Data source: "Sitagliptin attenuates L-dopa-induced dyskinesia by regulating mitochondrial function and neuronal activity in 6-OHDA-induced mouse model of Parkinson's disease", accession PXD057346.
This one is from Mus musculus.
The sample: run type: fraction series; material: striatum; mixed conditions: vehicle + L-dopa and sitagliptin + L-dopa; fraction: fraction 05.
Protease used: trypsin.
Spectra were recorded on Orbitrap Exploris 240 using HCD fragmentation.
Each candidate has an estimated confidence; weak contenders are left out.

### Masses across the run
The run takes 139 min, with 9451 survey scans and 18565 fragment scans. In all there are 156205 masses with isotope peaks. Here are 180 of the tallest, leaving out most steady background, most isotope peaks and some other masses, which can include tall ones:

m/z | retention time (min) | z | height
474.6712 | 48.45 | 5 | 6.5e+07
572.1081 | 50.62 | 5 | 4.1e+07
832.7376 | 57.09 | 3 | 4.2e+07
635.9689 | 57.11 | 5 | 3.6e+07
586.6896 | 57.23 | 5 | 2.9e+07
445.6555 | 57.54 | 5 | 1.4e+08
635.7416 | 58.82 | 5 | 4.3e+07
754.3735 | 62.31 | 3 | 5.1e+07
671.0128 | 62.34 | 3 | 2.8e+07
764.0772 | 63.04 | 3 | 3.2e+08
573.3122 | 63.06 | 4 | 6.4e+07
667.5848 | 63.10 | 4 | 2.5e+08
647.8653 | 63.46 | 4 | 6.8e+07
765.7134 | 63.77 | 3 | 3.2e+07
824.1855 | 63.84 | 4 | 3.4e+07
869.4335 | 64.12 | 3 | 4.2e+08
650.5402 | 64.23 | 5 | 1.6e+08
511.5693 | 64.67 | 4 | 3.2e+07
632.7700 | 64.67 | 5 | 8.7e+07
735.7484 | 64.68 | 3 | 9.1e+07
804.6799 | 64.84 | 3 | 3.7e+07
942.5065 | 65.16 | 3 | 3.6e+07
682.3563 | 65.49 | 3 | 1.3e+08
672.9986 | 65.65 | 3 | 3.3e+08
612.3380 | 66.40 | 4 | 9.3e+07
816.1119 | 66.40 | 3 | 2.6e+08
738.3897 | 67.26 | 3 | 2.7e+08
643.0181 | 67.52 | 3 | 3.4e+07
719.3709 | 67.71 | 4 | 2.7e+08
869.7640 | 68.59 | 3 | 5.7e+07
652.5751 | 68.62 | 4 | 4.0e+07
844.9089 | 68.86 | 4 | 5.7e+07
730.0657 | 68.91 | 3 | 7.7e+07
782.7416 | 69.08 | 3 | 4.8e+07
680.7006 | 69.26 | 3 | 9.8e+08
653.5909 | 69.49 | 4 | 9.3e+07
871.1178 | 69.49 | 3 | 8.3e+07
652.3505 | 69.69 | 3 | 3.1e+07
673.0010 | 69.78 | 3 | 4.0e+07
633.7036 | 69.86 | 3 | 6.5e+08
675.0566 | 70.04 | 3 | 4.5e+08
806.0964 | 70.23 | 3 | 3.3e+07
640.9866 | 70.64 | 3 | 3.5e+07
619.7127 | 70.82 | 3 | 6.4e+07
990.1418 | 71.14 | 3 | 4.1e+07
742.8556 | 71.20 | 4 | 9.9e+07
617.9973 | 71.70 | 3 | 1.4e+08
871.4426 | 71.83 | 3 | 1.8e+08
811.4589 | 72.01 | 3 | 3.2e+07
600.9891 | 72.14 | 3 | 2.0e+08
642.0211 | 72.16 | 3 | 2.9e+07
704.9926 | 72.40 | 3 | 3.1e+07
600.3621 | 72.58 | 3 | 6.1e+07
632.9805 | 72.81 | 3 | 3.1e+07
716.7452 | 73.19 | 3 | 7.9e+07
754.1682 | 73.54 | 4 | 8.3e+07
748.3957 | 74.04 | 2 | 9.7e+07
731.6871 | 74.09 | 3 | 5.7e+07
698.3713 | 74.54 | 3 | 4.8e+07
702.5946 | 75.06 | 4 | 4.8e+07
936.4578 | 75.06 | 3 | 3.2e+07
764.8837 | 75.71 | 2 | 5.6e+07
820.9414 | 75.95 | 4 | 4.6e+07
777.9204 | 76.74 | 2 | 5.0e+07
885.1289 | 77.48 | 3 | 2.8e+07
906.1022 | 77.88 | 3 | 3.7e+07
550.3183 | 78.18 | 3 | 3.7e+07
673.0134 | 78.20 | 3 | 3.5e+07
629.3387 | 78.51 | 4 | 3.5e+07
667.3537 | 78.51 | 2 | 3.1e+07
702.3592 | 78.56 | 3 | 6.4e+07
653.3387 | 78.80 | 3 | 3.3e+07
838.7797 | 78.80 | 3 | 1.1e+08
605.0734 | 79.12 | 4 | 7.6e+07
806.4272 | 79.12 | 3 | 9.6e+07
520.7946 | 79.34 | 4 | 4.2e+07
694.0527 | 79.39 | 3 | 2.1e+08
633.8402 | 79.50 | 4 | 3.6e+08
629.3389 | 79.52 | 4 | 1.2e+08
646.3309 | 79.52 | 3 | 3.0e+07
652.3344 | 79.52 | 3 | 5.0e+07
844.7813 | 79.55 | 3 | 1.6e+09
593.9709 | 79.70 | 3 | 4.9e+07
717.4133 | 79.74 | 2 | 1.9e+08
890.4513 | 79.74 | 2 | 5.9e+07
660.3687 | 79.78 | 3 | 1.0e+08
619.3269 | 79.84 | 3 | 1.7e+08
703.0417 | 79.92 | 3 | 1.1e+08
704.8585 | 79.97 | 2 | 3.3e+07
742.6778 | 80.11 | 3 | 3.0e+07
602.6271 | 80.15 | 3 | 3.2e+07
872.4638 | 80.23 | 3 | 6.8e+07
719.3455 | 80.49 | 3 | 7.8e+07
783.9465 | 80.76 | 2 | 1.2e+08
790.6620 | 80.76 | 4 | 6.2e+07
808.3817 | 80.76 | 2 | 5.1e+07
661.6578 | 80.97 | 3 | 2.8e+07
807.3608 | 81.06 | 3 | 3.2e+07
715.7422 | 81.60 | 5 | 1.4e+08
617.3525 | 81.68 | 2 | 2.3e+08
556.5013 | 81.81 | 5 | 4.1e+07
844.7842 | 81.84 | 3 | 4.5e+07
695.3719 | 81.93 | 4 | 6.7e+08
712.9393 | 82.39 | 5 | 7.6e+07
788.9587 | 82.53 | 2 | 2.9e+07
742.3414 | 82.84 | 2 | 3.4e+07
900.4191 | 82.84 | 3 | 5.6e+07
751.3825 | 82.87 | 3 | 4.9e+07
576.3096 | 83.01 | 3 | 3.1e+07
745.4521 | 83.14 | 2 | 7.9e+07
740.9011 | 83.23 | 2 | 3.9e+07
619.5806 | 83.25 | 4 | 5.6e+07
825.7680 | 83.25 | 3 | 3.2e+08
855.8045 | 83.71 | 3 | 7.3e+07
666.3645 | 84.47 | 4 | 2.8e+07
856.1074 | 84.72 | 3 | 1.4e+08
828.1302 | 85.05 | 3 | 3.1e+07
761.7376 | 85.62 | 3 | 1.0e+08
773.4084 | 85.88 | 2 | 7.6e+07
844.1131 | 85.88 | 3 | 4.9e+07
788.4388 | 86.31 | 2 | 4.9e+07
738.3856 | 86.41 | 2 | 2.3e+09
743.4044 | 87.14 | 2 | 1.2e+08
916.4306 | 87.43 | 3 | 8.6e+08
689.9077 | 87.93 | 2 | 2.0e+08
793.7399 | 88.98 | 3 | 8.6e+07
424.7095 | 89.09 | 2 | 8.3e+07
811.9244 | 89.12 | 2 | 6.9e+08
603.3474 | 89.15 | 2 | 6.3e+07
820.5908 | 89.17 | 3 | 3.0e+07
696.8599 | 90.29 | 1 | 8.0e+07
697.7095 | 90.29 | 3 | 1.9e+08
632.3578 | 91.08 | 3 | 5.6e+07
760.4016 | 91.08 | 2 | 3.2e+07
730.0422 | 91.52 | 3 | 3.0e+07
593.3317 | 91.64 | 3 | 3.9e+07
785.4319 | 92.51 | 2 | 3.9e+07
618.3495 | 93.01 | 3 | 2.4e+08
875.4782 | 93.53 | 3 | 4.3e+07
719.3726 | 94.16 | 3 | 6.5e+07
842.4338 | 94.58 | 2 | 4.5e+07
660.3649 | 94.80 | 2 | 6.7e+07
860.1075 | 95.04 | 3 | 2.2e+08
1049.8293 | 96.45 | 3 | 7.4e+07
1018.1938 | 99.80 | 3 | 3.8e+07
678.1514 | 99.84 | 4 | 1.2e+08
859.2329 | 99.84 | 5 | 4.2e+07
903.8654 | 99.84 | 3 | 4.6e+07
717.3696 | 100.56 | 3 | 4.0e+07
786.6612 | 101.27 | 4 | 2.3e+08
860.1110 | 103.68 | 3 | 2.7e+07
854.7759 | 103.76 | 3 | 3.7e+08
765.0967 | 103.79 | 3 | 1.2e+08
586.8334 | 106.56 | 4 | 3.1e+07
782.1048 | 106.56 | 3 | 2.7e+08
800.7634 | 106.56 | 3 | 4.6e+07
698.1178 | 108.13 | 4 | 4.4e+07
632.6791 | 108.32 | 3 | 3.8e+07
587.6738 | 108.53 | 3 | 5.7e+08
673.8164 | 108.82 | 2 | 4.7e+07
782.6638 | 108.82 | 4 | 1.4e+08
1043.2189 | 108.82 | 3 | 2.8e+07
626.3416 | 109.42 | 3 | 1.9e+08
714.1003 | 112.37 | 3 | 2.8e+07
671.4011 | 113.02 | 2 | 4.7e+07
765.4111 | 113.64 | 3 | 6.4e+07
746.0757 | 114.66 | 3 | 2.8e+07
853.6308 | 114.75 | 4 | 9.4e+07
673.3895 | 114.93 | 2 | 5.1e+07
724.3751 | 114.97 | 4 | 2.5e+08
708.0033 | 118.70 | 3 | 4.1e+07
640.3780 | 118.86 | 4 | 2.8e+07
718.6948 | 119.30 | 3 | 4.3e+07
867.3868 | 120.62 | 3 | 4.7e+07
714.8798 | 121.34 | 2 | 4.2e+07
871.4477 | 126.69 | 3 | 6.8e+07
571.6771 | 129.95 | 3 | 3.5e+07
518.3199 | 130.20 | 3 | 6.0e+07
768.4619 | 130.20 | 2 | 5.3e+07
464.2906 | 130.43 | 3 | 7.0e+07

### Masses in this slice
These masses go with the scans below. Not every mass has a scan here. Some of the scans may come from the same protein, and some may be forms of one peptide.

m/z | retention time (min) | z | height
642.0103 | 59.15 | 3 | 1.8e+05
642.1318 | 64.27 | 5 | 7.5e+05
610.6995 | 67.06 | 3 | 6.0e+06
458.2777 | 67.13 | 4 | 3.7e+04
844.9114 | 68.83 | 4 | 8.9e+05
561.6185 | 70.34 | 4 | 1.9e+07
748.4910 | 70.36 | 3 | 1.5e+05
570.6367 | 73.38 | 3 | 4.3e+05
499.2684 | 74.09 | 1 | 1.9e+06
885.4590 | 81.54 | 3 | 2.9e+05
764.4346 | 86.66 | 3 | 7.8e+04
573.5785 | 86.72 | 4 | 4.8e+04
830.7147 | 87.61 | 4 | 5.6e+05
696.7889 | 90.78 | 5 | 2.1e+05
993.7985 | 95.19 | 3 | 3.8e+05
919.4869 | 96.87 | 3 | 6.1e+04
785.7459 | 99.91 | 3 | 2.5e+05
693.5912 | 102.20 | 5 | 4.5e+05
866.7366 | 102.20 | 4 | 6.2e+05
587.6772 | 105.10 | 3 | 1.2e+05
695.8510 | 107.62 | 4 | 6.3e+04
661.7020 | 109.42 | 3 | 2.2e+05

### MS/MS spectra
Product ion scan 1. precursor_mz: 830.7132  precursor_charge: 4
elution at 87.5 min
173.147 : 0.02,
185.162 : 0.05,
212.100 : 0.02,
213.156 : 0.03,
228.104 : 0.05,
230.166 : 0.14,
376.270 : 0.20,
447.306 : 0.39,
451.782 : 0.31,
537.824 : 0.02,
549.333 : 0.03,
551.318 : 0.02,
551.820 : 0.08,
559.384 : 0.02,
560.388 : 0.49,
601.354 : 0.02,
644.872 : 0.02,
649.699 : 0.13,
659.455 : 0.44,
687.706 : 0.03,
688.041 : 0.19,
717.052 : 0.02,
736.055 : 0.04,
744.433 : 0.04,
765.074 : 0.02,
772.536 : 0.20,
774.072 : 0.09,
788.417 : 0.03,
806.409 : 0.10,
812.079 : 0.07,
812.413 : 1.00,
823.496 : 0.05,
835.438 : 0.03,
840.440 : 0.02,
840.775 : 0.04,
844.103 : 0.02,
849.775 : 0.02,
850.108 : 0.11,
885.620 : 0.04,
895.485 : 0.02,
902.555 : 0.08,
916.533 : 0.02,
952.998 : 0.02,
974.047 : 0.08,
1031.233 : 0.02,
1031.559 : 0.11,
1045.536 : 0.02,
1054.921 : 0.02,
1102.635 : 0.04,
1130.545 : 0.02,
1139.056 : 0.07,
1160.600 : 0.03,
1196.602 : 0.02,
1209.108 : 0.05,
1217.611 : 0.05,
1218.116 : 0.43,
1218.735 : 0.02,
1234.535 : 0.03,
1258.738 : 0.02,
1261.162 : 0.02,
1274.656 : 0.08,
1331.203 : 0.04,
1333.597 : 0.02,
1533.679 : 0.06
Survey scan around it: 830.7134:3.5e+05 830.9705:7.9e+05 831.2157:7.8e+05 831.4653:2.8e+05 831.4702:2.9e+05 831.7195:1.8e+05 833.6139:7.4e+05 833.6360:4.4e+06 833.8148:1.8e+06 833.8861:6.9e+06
Putative IDs:
  [+229.1629]-SK[+229.1629]LDAEVSK[+229.1629]WDDSGNDIIVLAK[+229.1629], 99%
Ions assigned:
| m/z | ion |
|---|---|
| 185.16 | internal IV-CO |
| 213.16 | internal IV |
| 230.17 | whole tag |
| 376.27 | y1 |
| 447.31 | y2 |
| 451.78 | b4^2+ |
| 549.33 | b9^3+ |
| 551.82 | b6^2+ |
| 560.39 | y3 |
| 601.35 | b7^2+ |
| 644.87 | b8^2+ |
| 649.70 | b11^3+ |
| 659.46 | y4 |
| 688.04 | b12^3+ |
| 717.05 | b13^3+ |
| 736.06 | b14^3+ |
| 772.54 | y5 |
| 774.07 | b15^3+ |
| 812.41 | b16^3+ |
| 823.50 | b9^2+ |
| 850.11 | b17^3+ |
| 885.62 | y6 |
| 902.56 | b4 |
| 916.53 | b10^2+ |
| 974.05 | b11^2+ |
| 1031.56 | b12^2+ |
| 1102.64 | b6 |
| 1160.60 | b15^2+ |
| 1209.11 | b16-H2O^2+ |
| 1218.12 | b16^2+ |
| 1258.74 | y10 |
| 1274.66 | b17^2+ |
| 1331.20 | b18^2+ |

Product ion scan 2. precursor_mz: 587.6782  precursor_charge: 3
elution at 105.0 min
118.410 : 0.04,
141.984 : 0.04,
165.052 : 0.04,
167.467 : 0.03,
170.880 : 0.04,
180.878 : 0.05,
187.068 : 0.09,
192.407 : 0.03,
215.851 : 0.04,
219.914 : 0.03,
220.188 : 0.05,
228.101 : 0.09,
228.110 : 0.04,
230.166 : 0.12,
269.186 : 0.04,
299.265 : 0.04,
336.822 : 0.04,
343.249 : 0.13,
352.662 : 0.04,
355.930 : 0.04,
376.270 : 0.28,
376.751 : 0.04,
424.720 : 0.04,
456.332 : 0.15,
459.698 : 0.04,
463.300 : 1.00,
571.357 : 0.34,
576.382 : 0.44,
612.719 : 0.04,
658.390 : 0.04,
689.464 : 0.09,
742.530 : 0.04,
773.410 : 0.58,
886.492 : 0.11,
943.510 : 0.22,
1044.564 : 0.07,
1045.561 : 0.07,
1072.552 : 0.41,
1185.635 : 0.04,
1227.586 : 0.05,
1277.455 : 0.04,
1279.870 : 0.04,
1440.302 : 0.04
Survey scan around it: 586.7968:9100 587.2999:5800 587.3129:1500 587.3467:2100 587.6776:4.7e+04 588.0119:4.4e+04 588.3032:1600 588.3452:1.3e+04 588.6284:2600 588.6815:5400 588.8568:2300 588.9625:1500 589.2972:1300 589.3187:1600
Putative IDs:
  [+229.1629]-LLN[+0.9840]SDLGELISK[+229.1629], 99%
Ions assigned:
| m/z | ion |
|---|---|
| 187.07 | internal GE |
| 230.17 | whole tag |
| 343.25 | b1 |
| 376.27 | y1 |
| 456.33 | b2 |
| 463.30 | y2 |
| 571.36 | b3 |
| 576.38 | y3 |
| 658.39 | b4 |
| 689.46 | y4 |
| 773.41 | b5 |
| 886.49 | b6 |
| 943.51 | b7 |
| 1044.56 | a8 |
| 1045.56 | a8 isotope |
| 1072.55 | b8 |
| 1185.64 | b9 |

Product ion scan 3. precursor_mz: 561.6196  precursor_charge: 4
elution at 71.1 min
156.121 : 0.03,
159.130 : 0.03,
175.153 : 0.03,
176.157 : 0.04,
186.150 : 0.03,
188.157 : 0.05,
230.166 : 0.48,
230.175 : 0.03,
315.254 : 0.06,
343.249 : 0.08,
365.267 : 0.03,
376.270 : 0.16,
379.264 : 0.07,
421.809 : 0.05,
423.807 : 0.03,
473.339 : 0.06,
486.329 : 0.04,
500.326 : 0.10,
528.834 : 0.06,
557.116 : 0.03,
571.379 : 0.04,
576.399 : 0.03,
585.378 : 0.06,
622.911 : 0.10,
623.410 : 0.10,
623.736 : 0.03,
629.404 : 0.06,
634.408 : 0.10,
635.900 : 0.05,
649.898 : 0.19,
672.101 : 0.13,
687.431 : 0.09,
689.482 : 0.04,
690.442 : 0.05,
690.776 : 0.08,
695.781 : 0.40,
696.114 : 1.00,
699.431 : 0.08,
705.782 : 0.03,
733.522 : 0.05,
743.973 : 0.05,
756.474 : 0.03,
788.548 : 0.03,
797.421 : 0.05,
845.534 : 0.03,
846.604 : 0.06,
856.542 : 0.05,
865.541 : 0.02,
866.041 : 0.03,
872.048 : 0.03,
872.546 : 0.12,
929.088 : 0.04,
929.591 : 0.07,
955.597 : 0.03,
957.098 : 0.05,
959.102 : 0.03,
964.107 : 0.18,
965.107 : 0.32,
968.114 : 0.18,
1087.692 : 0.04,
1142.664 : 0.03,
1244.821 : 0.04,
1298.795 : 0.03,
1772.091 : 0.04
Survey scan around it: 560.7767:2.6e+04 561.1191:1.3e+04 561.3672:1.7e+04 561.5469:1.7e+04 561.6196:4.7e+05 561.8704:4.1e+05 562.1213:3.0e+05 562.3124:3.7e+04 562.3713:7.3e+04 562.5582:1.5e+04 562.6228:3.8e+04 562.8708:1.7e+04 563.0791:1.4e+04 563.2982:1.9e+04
Putative IDs:
  [+229.1629]-IGK[+229.1629]IEGLEVLK[+229.1629]K[+229.1629], 99%
Ions assigned:
| m/z | ion |
|---|---|
| 230.17 | whole tag |
| 315.25 | a1 |
| 343.25 | b1 |
| 376.27 | y1 |
| 379.26 | b3^2+ |
| 423.81 | y3^2+ |
| 473.34 | y4^2+ |
| 500.33 | b5^2+ |
| 528.83 | b6^2+ |
| 557.12 | precursor-H2O^4+ |
| 585.38 | b7^2+ |
| 622.91 | y7^2+ |
| 623.41 | y7^2+ isotope |
| 634.41 | y11^3+ |
| 649.90 | b8^2+ |
| 687.43 | y8^2+ |
| 699.43 | b9^2+ |
| 733.52 | y2 |
| 743.97 | y9^2+ |
| 846.60 | y3 |
| 1244.82 | y7 |
| 1298.80 | b8 |

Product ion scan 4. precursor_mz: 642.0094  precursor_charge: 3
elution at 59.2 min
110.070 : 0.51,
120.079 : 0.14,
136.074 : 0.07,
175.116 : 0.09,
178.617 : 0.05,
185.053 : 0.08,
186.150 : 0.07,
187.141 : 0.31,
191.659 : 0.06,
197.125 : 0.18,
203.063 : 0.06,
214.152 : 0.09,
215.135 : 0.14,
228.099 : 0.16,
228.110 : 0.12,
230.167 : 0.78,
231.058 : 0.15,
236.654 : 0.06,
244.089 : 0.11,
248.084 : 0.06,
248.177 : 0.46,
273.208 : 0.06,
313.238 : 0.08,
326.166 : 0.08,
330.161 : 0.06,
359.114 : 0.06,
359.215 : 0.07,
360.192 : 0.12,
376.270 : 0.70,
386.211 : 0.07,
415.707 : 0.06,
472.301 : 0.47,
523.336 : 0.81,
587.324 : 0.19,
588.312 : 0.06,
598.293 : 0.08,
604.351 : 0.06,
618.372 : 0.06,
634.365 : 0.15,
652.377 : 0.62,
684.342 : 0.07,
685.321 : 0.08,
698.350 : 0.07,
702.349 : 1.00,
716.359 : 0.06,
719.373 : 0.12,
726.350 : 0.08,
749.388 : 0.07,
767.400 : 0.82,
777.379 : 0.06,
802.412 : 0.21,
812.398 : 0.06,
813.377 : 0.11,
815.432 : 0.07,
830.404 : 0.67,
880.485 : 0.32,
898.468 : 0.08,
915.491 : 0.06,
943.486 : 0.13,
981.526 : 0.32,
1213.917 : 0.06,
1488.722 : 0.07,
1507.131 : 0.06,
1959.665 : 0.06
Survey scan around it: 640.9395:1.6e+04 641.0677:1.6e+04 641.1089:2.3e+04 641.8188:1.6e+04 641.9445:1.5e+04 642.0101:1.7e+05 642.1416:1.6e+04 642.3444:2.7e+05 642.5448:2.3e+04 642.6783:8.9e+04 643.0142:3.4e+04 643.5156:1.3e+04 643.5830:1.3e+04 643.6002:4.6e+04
Putative IDs:
  NK[+229.1629]DDQITLDEFK[+229.1629], 99%
Ions assigned:
| m/z | ion |
|---|---|
| 120.08 | immonium F |
| 187.14 | internal IT-CO |
| 197.13 | internal IT-H2O |
| 203.06 | internal DD-CO |
| 215.14 | internal IT |
| 230.17 | whole tag |
| 231.06 | internal DD |
| 236.65 | b2^2+ |
| 244.09 | internal DQ |
| 330.16 | internal TLD |
| 359.11 | internal DDQ |
| 376.27 | y1 |
| 415.71 | b5^2+ |
| 472.30 | b2 |
| 523.34 | y2 |
| 587.32 | b3 |
| 588.31 | internal K[+229.1629]DD |
| 634.37 | y3-H2O |
| 652.38 | y3 |
| 684.34 | b4-H2O |
| 685.32 | b4-NH3 |
| 702.35 | b4 |
| 749.39 | y4-H2O |
| 767.40 | y4 |
| 802.41 | a5 |
| 812.40 | b5-H2O |
| 813.38 | b5-NH3 |
| 830.40 | b5 |
| 880.49 | y5 |
| 915.49 | a6 |
| 943.49 | b6 |
| 981.53 | y6 |

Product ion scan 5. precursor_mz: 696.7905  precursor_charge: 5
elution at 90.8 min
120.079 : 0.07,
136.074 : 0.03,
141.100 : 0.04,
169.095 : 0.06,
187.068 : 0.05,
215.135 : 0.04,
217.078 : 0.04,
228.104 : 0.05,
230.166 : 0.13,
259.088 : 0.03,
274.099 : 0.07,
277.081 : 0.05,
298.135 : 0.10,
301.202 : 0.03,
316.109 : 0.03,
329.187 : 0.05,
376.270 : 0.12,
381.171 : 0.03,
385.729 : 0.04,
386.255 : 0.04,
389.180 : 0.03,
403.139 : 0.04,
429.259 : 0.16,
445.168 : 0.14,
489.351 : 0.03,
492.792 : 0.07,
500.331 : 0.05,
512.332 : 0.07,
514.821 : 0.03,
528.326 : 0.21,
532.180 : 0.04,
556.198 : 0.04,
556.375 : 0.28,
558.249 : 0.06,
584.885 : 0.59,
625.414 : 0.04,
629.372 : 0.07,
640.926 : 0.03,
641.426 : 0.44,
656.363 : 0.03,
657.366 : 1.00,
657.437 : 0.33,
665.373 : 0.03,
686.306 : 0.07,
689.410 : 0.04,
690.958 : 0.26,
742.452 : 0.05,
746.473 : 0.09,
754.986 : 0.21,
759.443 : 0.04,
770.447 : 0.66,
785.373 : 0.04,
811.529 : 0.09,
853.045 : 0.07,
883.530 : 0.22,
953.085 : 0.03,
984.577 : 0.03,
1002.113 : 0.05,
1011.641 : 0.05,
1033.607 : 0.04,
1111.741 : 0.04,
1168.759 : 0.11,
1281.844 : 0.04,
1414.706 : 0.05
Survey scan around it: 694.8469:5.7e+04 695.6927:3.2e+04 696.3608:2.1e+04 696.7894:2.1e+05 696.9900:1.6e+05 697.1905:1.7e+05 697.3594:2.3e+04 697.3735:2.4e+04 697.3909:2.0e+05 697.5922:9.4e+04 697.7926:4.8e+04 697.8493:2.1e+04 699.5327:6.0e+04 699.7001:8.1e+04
Putative IDs:
  [+229.1629]-AQVEIITDGEEPAEM[+15.9949]IQVLGPK[+229.1629]PALK[+229.1629], 99%
Ions assigned:
| m/z | ion |
|---|---|
| 141.10 | internal PA-CO |
| 169.10 | internal PA |
| 187.07 | internal GE |
| 215.14 | internal IT |
| 217.08 | internal TD |
| 230.17 | whole tag |
| 259.09 | internal EE |
| 274.10 | internal TDG |
| 277.08 | internal EM[+15.9949] |
| 298.14 | internal EPA |
| 301.20 | b1 |
| 316.11 | internal GEE |
| 376.27 | y1 |
| 389.18 | internal M[+15.9949]IQ |
| 403.14 | internal TDGE |
| 429.26 | b2 |
| 445.17 | internal PAEM[+15.9949] |
| 489.35 | y2 |
| 500.33 | a3 |
| 512.33 | internal GPK[+229.1629] |
| 528.33 | b3 |
| 556.38 | y6^2+ |
| 558.25 | internal PAEM[+15.9949]I |
| 584.89 | y7^2+ |
| 625.41 | internal LGPK[+229.1629] |
| 629.37 | a4 |
| 641.43 | y8^2+ |
| 657.37 | b4 |
| 657.44 | y4 |
| 686.31 | internal PAEM[+15.9949]IQ |
| 689.41 | y15^3+ |
| 690.96 | y9^2+ |
| 742.45 | a5 |
| 746.47 | y10-NH3^2+ |
| 754.99 | y10^2+ |
| 770.45 | b5 |
| 811.53 | y11^2+ |
| 883.53 | b6 |
| 984.58 | b7 |
| 1033.61 | y15^2+ |
| 1111.74 | y6 |
| 1168.76 | y7 |
| 1281.84 | y8 |
| 1414.71 | b11 |

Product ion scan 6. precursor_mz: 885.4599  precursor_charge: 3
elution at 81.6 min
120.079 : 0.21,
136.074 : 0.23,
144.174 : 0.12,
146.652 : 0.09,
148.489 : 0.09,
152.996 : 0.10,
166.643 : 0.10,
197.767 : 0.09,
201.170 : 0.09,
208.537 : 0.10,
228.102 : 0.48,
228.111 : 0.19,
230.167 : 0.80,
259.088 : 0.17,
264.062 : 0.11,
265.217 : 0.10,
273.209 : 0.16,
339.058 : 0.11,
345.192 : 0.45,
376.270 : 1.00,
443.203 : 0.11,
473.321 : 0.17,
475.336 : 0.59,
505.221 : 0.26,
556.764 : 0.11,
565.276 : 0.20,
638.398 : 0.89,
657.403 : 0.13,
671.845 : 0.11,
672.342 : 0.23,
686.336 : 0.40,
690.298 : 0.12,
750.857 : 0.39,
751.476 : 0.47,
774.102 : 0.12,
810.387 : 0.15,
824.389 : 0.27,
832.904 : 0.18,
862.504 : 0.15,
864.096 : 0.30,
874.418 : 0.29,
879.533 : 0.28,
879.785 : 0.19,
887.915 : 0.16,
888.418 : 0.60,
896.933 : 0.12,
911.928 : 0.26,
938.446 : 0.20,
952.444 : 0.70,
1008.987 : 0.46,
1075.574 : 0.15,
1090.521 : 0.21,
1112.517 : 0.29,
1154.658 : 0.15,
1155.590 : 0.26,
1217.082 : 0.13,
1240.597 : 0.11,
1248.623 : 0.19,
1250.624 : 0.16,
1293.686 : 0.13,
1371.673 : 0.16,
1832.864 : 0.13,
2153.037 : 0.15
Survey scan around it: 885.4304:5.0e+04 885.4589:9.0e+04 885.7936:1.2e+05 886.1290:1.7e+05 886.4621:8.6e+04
Putative IDs:
  [+229.1629]-DC[+57.0215]PSGRLNLEEFQQLYVK[+229.1629], 99%
Ions assigned:
| m/z | ion |
|---|---|
| 120.08 | immonium F |
| 136.07 | immonium Y |
| 230.17 | whole tag |
| 259.09 | internal EE |
| 345.19 | b1 |
| 376.27 | y1 |
| 443.20 | b6-NH3^2+ |
| 475.34 | y2 |
| 505.22 | b2 |
| 556.76 | b8-NH3^2+ |
| 565.28 | b8^2+ |
| 638.40 | y3 |
| 686.34 | b10^2+ |
| 750.86 | b11^2+ |
| 751.48 | y4 |
| 824.39 | b12^2+ |
| 862.50 | y5-NH3 |
| 879.53 | y5 |
| 879.79 | precursor-NH3^3+ |
| 888.42 | b13^2+ |
| 952.44 | b14^2+ |
| 1008.99 | b15^2+ |
| 1075.57 | y16^2+ |
| 1090.52 | b16^2+ |
| 1112.52 | b8-NH3 |
| 1154.66 | y7 |
| 1155.59 | y17^2+ |
| 1371.67 | b10 |

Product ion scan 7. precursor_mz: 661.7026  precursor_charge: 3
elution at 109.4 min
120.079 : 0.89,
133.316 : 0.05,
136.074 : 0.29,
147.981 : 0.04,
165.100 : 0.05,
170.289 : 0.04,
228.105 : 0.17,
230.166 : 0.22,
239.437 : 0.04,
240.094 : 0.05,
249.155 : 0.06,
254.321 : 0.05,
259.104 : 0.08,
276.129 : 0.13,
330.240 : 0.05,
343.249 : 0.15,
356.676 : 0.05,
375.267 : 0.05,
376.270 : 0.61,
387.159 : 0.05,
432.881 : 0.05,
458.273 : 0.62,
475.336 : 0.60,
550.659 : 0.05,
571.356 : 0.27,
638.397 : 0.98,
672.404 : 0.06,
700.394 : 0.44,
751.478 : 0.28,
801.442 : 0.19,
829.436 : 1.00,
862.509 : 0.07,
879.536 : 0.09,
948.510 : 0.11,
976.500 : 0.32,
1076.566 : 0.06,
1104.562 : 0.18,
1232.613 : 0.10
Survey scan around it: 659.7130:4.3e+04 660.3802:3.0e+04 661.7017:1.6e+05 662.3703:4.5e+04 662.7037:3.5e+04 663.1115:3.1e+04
Compared with scan 6, the neutral mass is about 671.27 Da lighter. Shared peaks include that scan's y1, y2, y3, y4 and y5. Shifted by that mass: that scan's b10 to 700.39 (b4 here).
Putative IDs:
  [+229.1629]-LN[+0.9840]LEEFQQLYVK[+229.1629], 99%
Ions assigned:
| m/z | ion |
|---|---|
| 120.08 | immonium F |
| 136.07 | immonium Y |
| 230.17 | whole tag |
| 276.13 | internal FQ |
| 343.25 | b1 |
| 376.27 | y1 |
| 458.27 | b2 |
| 475.34 | y2 |
| 571.36 | b3 |
| 638.40 | y3 |
| 672.40 | a4 |
| 700.39 | b4 |
| 751.48 | y4 |
| 801.44 | a5 |
| 829.44 | b5 |
| 862.51 | y5-NH3 |
| 879.54 | y5 |
| 948.51 | a6 |
| 976.50 | b6 |
| 1076.57 | a7 |
| 1104.56 | b7 |
| 1232.61 | b8 |

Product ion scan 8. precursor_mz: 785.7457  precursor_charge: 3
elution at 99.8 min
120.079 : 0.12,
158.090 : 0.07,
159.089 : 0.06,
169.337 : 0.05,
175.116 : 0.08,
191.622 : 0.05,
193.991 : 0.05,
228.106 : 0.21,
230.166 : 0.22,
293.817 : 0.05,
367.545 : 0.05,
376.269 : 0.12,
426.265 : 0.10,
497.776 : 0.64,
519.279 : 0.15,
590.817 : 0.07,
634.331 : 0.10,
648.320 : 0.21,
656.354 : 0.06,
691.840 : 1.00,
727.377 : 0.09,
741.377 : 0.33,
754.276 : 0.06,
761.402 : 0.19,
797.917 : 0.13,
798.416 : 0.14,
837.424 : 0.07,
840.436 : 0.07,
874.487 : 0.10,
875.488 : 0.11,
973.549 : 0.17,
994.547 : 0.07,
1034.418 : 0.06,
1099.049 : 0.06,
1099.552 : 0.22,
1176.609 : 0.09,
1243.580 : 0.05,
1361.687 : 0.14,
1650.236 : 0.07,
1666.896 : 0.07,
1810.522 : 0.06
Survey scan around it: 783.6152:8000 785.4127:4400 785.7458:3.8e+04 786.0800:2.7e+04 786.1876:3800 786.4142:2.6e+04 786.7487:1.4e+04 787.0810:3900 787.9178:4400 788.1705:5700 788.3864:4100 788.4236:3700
Putative IDs:
  [+229.1629]-EK[+229.1629]YDWSDVILEVTSGR, 99%
Ions assigned:
| m/z | ion |
|---|---|
| 158.09 | y1-NH3 |
| 159.09 | immonium W |
| 175.12 | y1 |
| 230.17 | whole tag |
| 497.78 | b4^2+ |
| 519.28 | y5 |
| 590.82 | b5^2+ |
| 634.33 | b6^2+ |
| 648.32 | y6 |
| 691.84 | b7^2+ |
| 741.38 | b8^2+ |
| 761.40 | y7 |
| 797.92 | b9^2+ |
| 798.42 | b9^2+ isotope |
| 874.49 | y8 |
| 875.49 | y8 isotope |
| 973.55 | y9 |
| 994.55 | b4 |
| 1361.69 | y12 |

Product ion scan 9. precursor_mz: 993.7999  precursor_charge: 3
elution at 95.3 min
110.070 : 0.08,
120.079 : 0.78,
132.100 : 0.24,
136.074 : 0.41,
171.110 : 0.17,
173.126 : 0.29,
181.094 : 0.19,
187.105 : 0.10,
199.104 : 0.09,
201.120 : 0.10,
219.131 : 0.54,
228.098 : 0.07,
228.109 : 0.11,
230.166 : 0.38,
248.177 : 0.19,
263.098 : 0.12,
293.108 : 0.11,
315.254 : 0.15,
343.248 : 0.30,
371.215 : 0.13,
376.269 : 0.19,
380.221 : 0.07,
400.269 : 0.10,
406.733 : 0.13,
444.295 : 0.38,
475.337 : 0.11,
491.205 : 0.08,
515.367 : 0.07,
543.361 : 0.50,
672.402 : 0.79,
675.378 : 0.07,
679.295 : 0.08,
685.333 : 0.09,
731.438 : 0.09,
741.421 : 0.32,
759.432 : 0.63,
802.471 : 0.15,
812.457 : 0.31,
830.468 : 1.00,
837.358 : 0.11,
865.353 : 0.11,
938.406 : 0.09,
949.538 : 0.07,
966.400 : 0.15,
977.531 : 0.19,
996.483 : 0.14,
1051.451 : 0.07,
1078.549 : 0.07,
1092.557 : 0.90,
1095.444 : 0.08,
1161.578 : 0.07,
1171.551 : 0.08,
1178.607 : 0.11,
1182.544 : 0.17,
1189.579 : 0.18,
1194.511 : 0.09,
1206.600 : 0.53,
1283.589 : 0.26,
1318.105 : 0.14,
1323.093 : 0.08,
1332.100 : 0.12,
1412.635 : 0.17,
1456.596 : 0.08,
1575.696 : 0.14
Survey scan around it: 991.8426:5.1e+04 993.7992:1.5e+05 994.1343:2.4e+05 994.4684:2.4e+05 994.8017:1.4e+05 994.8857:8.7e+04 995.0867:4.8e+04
Putative IDs:
  [+229.1629]-ITVESAFDNPTYETGETREYEVSI, 99%
Ions assigned:
| m/z | ion |
|---|---|
| 120.08 | immonium F |
| 132.10 | y1 |
| 136.07 | immonium Y |
| 171.11 | internal PT-CO |
| 181.09 | internal PT-H2O |
| 187.11 | internal VS |
| 199.10 | internal PT |
| 201.12 | y2-H2O |
| 219.13 | y2 |
| 230.17 | whole tag |
| 263.10 | internal FD |
| 293.11 | internal YE |
| 315.25 | a1 |
| 343.25 | b1 |
| 444.30 | b2 |
| 491.21 | internal PTYE |
| 515.37 | a3 |
| 543.36 | b3 |
| 672.40 | b4 |
| 731.44 | a5 |
| 741.42 | b5-H2O |
| 759.43 | b5 |
| 802.47 | a6 |
| 812.46 | b6-H2O |
| 830.47 | b6 |
| 949.54 | a7 |
| 977.53 | b7 |
| 996.48 | y8 |
| 1092.56 | b8 |
| 1178.61 | a9 |
| 1182.54 | y10 |
| 1189.58 | b9-NH3 |
| 1206.60 | b9 |
| 1283.59 | y11 |
| 1323.09 | b21-NH3^2+ |
| 1412.64 | y12 |
| 1575.70 | y13 |

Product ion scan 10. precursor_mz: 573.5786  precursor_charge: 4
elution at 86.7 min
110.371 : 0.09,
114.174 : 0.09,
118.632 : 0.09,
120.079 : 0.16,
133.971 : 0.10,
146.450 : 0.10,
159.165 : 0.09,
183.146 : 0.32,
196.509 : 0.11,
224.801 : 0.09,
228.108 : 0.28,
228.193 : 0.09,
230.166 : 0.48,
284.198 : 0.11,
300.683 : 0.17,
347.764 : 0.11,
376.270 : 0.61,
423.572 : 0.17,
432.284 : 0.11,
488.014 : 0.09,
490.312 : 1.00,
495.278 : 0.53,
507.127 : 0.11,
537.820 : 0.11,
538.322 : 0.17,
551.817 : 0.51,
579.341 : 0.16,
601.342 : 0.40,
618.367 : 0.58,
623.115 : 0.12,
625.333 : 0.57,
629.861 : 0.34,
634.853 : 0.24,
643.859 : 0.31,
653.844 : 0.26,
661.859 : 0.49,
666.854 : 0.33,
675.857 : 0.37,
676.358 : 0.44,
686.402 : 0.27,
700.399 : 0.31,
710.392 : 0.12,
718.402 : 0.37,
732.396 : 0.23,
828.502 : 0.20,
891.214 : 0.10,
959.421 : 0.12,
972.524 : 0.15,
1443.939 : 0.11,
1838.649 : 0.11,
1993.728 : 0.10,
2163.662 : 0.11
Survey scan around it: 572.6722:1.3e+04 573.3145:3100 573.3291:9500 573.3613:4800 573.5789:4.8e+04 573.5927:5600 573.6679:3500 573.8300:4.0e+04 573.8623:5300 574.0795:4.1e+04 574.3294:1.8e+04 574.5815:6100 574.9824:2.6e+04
Putative IDs:
  [+229.1629]-LFLDRDLM[+15.9949]TLPIQNK[+229.1629], 99%
Ions assigned:
| m/z | ion |
|---|---|
| 120.08 | immonium F |
| 230.17 | whole tag |
| 376.27 | y1 |
| 488.01 | y14^4+ |
| 490.31 | y2 |
| 495.28 | b6^2+ |
| 551.82 | b7^2+ |
| 618.37 | y3 |
| 625.33 | b8^2+ |
| 666.85 | b9-H2O^2+ |
| 675.86 | b9^2+ |
| 676.36 | b9^2+ isotope |
| 732.40 | b10^2+ |
| 828.50 | y5 |
| 972.52 | b6-NH3 |

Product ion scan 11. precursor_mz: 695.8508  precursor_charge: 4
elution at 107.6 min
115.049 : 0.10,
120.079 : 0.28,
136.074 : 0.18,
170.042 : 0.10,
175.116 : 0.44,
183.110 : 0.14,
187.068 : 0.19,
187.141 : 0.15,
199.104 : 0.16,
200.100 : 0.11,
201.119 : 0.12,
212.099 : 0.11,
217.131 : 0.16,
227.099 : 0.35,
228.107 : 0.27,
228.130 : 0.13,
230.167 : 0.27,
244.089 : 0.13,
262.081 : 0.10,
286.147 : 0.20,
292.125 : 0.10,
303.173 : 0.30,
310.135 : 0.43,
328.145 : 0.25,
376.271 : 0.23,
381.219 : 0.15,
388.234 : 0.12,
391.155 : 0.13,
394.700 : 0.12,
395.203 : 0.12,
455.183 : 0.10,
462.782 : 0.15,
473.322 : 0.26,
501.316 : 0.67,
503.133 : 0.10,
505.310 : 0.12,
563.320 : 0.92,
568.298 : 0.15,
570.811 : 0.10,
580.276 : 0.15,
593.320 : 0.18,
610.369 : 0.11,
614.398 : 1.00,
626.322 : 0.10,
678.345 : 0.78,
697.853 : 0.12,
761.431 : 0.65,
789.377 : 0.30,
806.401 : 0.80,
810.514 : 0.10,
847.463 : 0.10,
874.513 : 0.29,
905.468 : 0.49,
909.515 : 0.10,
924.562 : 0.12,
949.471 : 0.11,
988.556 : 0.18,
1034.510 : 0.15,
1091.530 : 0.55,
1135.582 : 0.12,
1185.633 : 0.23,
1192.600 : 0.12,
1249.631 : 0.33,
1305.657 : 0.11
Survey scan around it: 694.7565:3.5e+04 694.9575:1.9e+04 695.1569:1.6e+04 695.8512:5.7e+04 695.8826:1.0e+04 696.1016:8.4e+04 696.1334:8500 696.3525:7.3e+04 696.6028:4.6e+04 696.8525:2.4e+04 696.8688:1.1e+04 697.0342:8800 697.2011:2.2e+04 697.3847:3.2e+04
Putative IDs:
  [+229.1629]-TGILM[+15.9949]LNM[+15.9949]GGPETLGEVQDFLQR, 99%
Ions assigned:
| m/z | ion |
|---|---|
| 115.05 | internal GG |
| 120.08 | immonium F |
| 175.12 | y1 |
| 187.07 | internal GE |
| 199.10 | internal PE-CO |
| 212.10 | internal GGP |
| 227.10 | internal PE |
| 228.13 | internal LN |
| 230.17 | whole tag |
| 244.09 | internal QD |
| 262.08 | internal NM[+15.9949] |
| 286.15 | y2-NH3 |
| 303.17 | y2 |
| 310.14 | internal PET-H2O |
| 328.15 | internal PET |
| 388.23 | b2 |
| 391.16 | internal QDF |
| 394.70 | y6-H2O^2+ |
| 395.20 | y6-H2O^2+ isotope |
| 473.32 | a3 |
| 501.32 | b3 |
| 563.32 | y4 |
| 614.40 | b4 |
| 678.35 | y5 |
| 761.43 | b5 |
| 789.38 | y6-NH3 |
| 806.40 | y6 |
| 810.51 | b6-CH4SO |
| 874.51 | b6 |
| 905.47 | y7 |
| 924.56 | b7-CH4SO |
| 988.56 | b7 |
| 1034.51 | y8 |
| 1091.53 | y9 |
| 1135.58 | b8 |
| 1185.63 | b10-CH4SO |
| 1192.60 | b9 |
| 1249.63 | b10 |
| 1305.66 | y11 |

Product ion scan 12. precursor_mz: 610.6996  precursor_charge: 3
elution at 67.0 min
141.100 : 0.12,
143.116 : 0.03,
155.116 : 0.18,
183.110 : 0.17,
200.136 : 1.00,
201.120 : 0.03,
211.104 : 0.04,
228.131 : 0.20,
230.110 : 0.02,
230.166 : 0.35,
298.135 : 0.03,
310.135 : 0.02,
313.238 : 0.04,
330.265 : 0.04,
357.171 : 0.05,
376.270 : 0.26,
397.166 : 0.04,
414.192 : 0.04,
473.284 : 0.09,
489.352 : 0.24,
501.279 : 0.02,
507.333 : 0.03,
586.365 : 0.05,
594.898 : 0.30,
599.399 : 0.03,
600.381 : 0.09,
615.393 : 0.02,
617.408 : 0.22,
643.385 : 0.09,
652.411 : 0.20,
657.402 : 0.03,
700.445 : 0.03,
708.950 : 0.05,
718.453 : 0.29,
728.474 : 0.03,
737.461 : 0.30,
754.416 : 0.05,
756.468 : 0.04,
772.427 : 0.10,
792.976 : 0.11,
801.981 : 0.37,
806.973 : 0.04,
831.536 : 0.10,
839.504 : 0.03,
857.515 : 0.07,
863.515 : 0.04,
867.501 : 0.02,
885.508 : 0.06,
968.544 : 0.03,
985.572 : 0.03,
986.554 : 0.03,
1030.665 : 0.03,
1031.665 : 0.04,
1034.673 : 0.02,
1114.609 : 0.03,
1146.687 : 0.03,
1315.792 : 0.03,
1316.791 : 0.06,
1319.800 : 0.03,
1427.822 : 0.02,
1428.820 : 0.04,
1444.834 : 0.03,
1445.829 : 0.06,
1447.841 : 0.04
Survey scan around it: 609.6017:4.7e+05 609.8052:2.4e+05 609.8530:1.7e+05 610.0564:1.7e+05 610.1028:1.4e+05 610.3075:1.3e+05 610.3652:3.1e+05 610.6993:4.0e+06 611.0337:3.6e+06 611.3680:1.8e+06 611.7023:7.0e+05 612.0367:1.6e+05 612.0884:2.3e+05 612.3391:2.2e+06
Putative IDs:
  NIEGIDK[+229.1629]LTQLK[+229.1629], 99%
Ions assigned:
| m/z | ion |
|---|---|
| 200.14 | a2 |
| 211.10 | b2-NH3 |
| 228.13 | b2 |
| 230.11 | internal TQ |
| 230.17 | whole tag |
| 357.17 | b3 |
| 376.27 | y1 |
| 397.17 | b4-NH3 |
| 414.19 | b4 |
| 473.28 | internal DK[+229.1629] |
| 489.35 | y2 |
| 586.37 | internal IDK[+229.1629] |
| 594.90 | y6^2+ |
| 599.40 | y3-H2O |
| 600.38 | y3-NH3 |
| 617.41 | y3 |
| 643.39 | internal GIDK[+229.1629] |
| 652.41 | y7^2+ |
| 700.45 | y4-H2O |
| 708.95 | y8^2+ |
| 718.45 | y4 |
| 737.46 | y9^2+ |
| 792.98 | y10-H2O^2+ |
| 801.98 | y10^2+ |
| 831.54 | y5 |

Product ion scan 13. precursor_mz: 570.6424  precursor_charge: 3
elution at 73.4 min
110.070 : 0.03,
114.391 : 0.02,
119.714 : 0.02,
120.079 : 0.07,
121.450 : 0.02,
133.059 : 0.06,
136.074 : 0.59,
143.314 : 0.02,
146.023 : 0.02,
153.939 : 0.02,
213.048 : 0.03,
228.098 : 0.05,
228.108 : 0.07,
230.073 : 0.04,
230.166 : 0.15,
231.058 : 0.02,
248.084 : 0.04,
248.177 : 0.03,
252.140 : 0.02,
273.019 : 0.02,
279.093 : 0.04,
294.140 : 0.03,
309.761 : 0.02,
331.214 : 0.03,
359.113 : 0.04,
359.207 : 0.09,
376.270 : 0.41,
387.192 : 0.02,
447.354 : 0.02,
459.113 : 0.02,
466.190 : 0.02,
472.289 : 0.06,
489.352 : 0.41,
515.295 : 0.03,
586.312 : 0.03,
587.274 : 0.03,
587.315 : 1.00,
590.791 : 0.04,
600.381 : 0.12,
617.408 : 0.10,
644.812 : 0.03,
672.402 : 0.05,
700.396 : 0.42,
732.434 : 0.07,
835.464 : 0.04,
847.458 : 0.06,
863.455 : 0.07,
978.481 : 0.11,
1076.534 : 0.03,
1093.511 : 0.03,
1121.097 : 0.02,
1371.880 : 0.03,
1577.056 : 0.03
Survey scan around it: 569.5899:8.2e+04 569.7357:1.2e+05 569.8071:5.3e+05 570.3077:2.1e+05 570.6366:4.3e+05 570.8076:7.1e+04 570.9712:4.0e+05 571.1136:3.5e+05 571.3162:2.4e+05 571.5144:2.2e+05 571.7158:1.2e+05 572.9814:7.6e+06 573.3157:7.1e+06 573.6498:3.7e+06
Putative IDs:
  [+229.1629]-ELDLYDN[+0.9840]QIK[+229.1629], 99%
Ions assigned:
| m/z | ion |
|---|---|
| 136.07 | immonium Y |
| 230.17 | whole tag |
| 231.06 | internal DN[+0.9840] |
| 279.09 | internal YD |
| 331.21 | a1 |
| 359.11 | internal DN[+0.9840]Q |
| 359.21 | b1 |
| 376.27 | y1 |
| 472.29 | b2 |
| 489.35 | y2 |
| 587.32 | b3 |
| 600.38 | y3-NH3 |
| 617.41 | y3 |
| 672.40 | a4 |
| 700.40 | b4 |
| 732.43 | y4 |
| 835.46 | a5 |
| 847.46 | y5 |
| 863.46 | b5 |
| 978.48 | b6 |
| 1093.51 | b7 |

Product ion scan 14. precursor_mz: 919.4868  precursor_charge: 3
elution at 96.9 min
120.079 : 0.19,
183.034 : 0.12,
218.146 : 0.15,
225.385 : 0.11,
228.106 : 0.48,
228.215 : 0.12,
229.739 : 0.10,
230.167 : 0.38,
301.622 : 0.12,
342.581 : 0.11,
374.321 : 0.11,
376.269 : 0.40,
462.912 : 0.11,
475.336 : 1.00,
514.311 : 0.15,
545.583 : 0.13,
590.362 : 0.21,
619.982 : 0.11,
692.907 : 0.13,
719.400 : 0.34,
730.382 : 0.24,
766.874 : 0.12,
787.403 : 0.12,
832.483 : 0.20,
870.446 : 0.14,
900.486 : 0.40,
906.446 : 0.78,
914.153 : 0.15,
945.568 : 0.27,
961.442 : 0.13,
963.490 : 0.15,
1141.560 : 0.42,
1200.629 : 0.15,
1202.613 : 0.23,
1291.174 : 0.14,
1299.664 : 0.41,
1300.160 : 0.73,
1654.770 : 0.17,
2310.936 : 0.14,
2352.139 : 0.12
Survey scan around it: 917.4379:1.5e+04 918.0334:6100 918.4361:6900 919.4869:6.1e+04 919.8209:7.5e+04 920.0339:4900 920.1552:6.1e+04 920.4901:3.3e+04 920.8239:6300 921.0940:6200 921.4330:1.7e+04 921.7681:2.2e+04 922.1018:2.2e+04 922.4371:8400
Putative IDs:
  [+229.1629]-GLNSEGLYRVSGFSDLIEDVK[+229.1629], 99%
Ions assigned:
| m/z | ion |
|---|---|
| 120.08 | immonium F |
| 230.17 | whole tag |
| 376.27 | y1 |
| 475.34 | y2 |
| 514.31 | b3 |
| 590.36 | y3 |
| 719.40 | y4 |
| 730.38 | b5 |
| 787.40 | b6 |
| 832.48 | y5 |
| 900.49 | b7 |
| 906.45 | b15^2+ |
| 945.57 | y6 |
| 1141.56 | b19^2+ |
| 1202.61 | b9-NH3 |

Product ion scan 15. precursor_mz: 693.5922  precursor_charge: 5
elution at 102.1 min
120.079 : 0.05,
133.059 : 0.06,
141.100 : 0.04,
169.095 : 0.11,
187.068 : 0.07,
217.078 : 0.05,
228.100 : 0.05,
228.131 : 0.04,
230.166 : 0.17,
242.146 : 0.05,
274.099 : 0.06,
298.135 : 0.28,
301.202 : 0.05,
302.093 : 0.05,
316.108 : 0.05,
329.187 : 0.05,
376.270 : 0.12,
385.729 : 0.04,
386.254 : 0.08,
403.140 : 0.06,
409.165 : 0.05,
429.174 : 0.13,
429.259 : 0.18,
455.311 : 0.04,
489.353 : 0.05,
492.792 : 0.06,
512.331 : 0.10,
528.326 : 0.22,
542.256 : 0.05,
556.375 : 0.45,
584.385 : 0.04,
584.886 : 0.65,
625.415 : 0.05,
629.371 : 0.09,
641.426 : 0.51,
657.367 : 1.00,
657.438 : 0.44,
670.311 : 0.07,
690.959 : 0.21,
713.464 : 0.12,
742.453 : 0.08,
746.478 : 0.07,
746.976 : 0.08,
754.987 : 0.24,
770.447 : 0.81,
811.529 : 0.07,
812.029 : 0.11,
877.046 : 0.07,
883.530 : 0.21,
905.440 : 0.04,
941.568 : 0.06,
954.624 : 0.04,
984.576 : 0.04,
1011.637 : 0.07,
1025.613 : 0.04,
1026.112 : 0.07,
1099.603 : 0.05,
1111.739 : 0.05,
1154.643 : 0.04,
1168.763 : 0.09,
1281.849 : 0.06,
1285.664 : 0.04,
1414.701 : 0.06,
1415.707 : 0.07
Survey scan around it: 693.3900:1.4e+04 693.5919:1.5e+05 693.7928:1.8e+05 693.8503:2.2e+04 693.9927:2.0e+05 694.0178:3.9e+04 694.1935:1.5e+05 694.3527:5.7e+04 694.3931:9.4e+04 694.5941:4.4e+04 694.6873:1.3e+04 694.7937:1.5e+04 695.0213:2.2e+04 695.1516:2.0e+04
Relative to scan 5, the neutral mass is about 15.99 Da lighter. The peaks in common include that scan's y6^2+, y7, y7^2+, y8, y8^2+, y9^2+, y10^2+ and y11^2+. Moved by the same mass, divided by the ion's charge: that scan's y15^2+ to 1025.61.
Putative IDs:
  [+229.1629]-AQVEIITDGEEPAEMIQVLGPK[+229.1629]PALK[+229.1629], 99%
Ions assigned:
| m/z | ion |
|---|---|
| 141.10 | internal PA-CO |
| 169.10 | internal PA |
| 187.07 | internal GE |
| 217.08 | internal TD |
| 228.13 | internal QV |
| 230.17 | whole tag |
| 242.15 | internal IQ |
| 274.10 | internal TDG |
| 298.14 | internal EPA |
| 301.20 | b1 |
| 302.09 | internal DGE |
| 316.11 | internal GEE |
| 376.27 | y1 |
| 403.14 | internal TDGE |
| 429.17 | internal PAEM |
| 429.26 | b2 |
| 455.31 | internal PK[+229.1629] |
| 489.35 | y2 |
| 512.33 | internal GPK[+229.1629] |
| 528.33 | b3 |
| 542.26 | internal PAEMI |
| 556.38 | y6^2+ |
| 584.89 | y7^2+ |
| 625.42 | internal LGPK[+229.1629] |
| 629.37 | a4 |
| 641.43 | y8^2+ |
| 657.37 | b4 |
| 657.44 | y4 |
| 670.31 | internal PAEMIQ |
| 690.96 | y9^2+ |
| 742.45 | a5 |
| 746.48 | y10-NH3^2+ |
| 746.98 | y10-NH3^2+ isotope |
| 754.99 | y10^2+ |
| 770.45 | b5 |
| 811.53 | y11^2+ |
| 812.03 | y11^2+ isotope |
| 877.05 | y12^2+ |
| 883.53 | b6 |
| 941.57 | y13^2+ |
| 984.58 | b7 |
| 1025.61 | y15^2+ |
| 1026.11 | y15^2+ isotope |
| 1099.60 | b8 |
| 1111.74 | y6 |
| 1154.64 | y17^2+ |
| 1168.76 | y7 |
| 1281.85 | y8 |
| 1285.66 | b10 |
| 1414.70 | b11 |
| 1415.71 | b11 isotope |

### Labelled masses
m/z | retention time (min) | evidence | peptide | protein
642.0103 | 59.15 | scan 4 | NK[+229.1629]DDQITLDEFK[+229.1629] | Vsnl1
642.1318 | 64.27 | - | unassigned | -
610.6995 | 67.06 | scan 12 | NIEGIDK[+229.1629]LTQLK[+229.1629] | Ppp1r7
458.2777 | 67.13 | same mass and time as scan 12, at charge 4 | NIEGIDK[+229.1629]LTQLK[+229.1629] | Ppp1r7
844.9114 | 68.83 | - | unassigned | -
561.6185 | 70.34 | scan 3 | [+229.1629]-IGK[+229.1629]IEGLEVLK[+229.1629]K[+229.1629] | Ppp1r7
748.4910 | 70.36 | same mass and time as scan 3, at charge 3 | [+229.1629]-IGK[+229.1629]IEGLEVLK[+229.1629]K[+229.1629] | Ppp1r7
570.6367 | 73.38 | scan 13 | [+229.1629]-ELDLYDN[+0.9840]QIK[+229.1629] | Ppp1r7
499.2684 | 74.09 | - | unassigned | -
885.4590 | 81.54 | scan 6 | [+229.1629]-DC[+57.0215]PSGRLNLEEFQQLYVK[+229.1629] | Vsnl1
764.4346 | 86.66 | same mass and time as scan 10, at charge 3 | [+229.1629]-LFLDRDLM[+15.9949]TLPIQNK[+229.1629] | Fech
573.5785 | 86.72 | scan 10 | [+229.1629]-LFLDRDLM[+15.9949]TLPIQNK[+229.1629] | Fech
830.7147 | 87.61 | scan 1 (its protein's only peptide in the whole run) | [+229.1629]-SK[+229.1629]LDAEVSK[+229.1629]WDDSGNDIIVLAK[+229.1629] | Ctnna1 (rests on one peptide)
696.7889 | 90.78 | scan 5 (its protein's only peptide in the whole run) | [+229.1629]-AQVEIITDGEEPAEM[+15.9949]IQVLGPK[+229.1629]PALK[+229.1629] | Capg (rests on one peptide)
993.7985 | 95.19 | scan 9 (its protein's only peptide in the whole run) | [+229.1629]-ITVESAFDNPTYETGETREYEVSI | Sez6 (rests on one peptide)
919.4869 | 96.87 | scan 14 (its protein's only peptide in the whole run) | [+229.1629]-GLNSEGLYRVSGFSDLIEDVK[+229.1629] | Chn1 (rests on one peptide)
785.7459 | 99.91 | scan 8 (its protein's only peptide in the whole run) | [+229.1629]-EK[+229.1629]YDWSDVILEVTSGR | Mtrf1 (rests on one peptide)
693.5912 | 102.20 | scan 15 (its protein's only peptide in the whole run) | [+229.1629]-AQVEIITDGEEPAEMIQVLGPK[+229.1629]PALK[+229.1629] | Capg (rests on one peptide)
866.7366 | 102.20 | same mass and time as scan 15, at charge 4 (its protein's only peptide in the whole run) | [+229.1629]-AQVEIITDGEEPAEMIQVLGPK[+229.1629]PALK[+229.1629] | Capg (rests on one peptide)
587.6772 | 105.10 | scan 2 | [+229.1629]-LLN[+0.9840]SDLGELISK[+229.1629] | Ptk2
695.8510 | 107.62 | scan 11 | [+229.1629]-TGILM[+15.9949]LNM[+15.9949]GGPETLGEVQDFLQR | Fech
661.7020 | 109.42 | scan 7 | [+229.1629]-LN[+0.9840]LEEFQQLYVK[+229.1629] | Vsnl1

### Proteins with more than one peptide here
- Scans 3, 12 and 13: 3 peptides of Protein phosphatase 1 regulatory subunit 7 (Ppp1r7, Q3UM45). These scans cover residues 89-100, 125-134 and 157-168 of its 361 residues.
- Scans 4, 6 and 7: 3 peptides of Visinin-like protein 1 (Vsnl1, P62761). These scans cover residues 37-54 and 161-172 of its 191 residues.
- Scans 10 and 11: 2 peptides of Ferrochelatase, mitochondrial (Fech, P22315). These scans cover residues 68-105 of its 422 residues.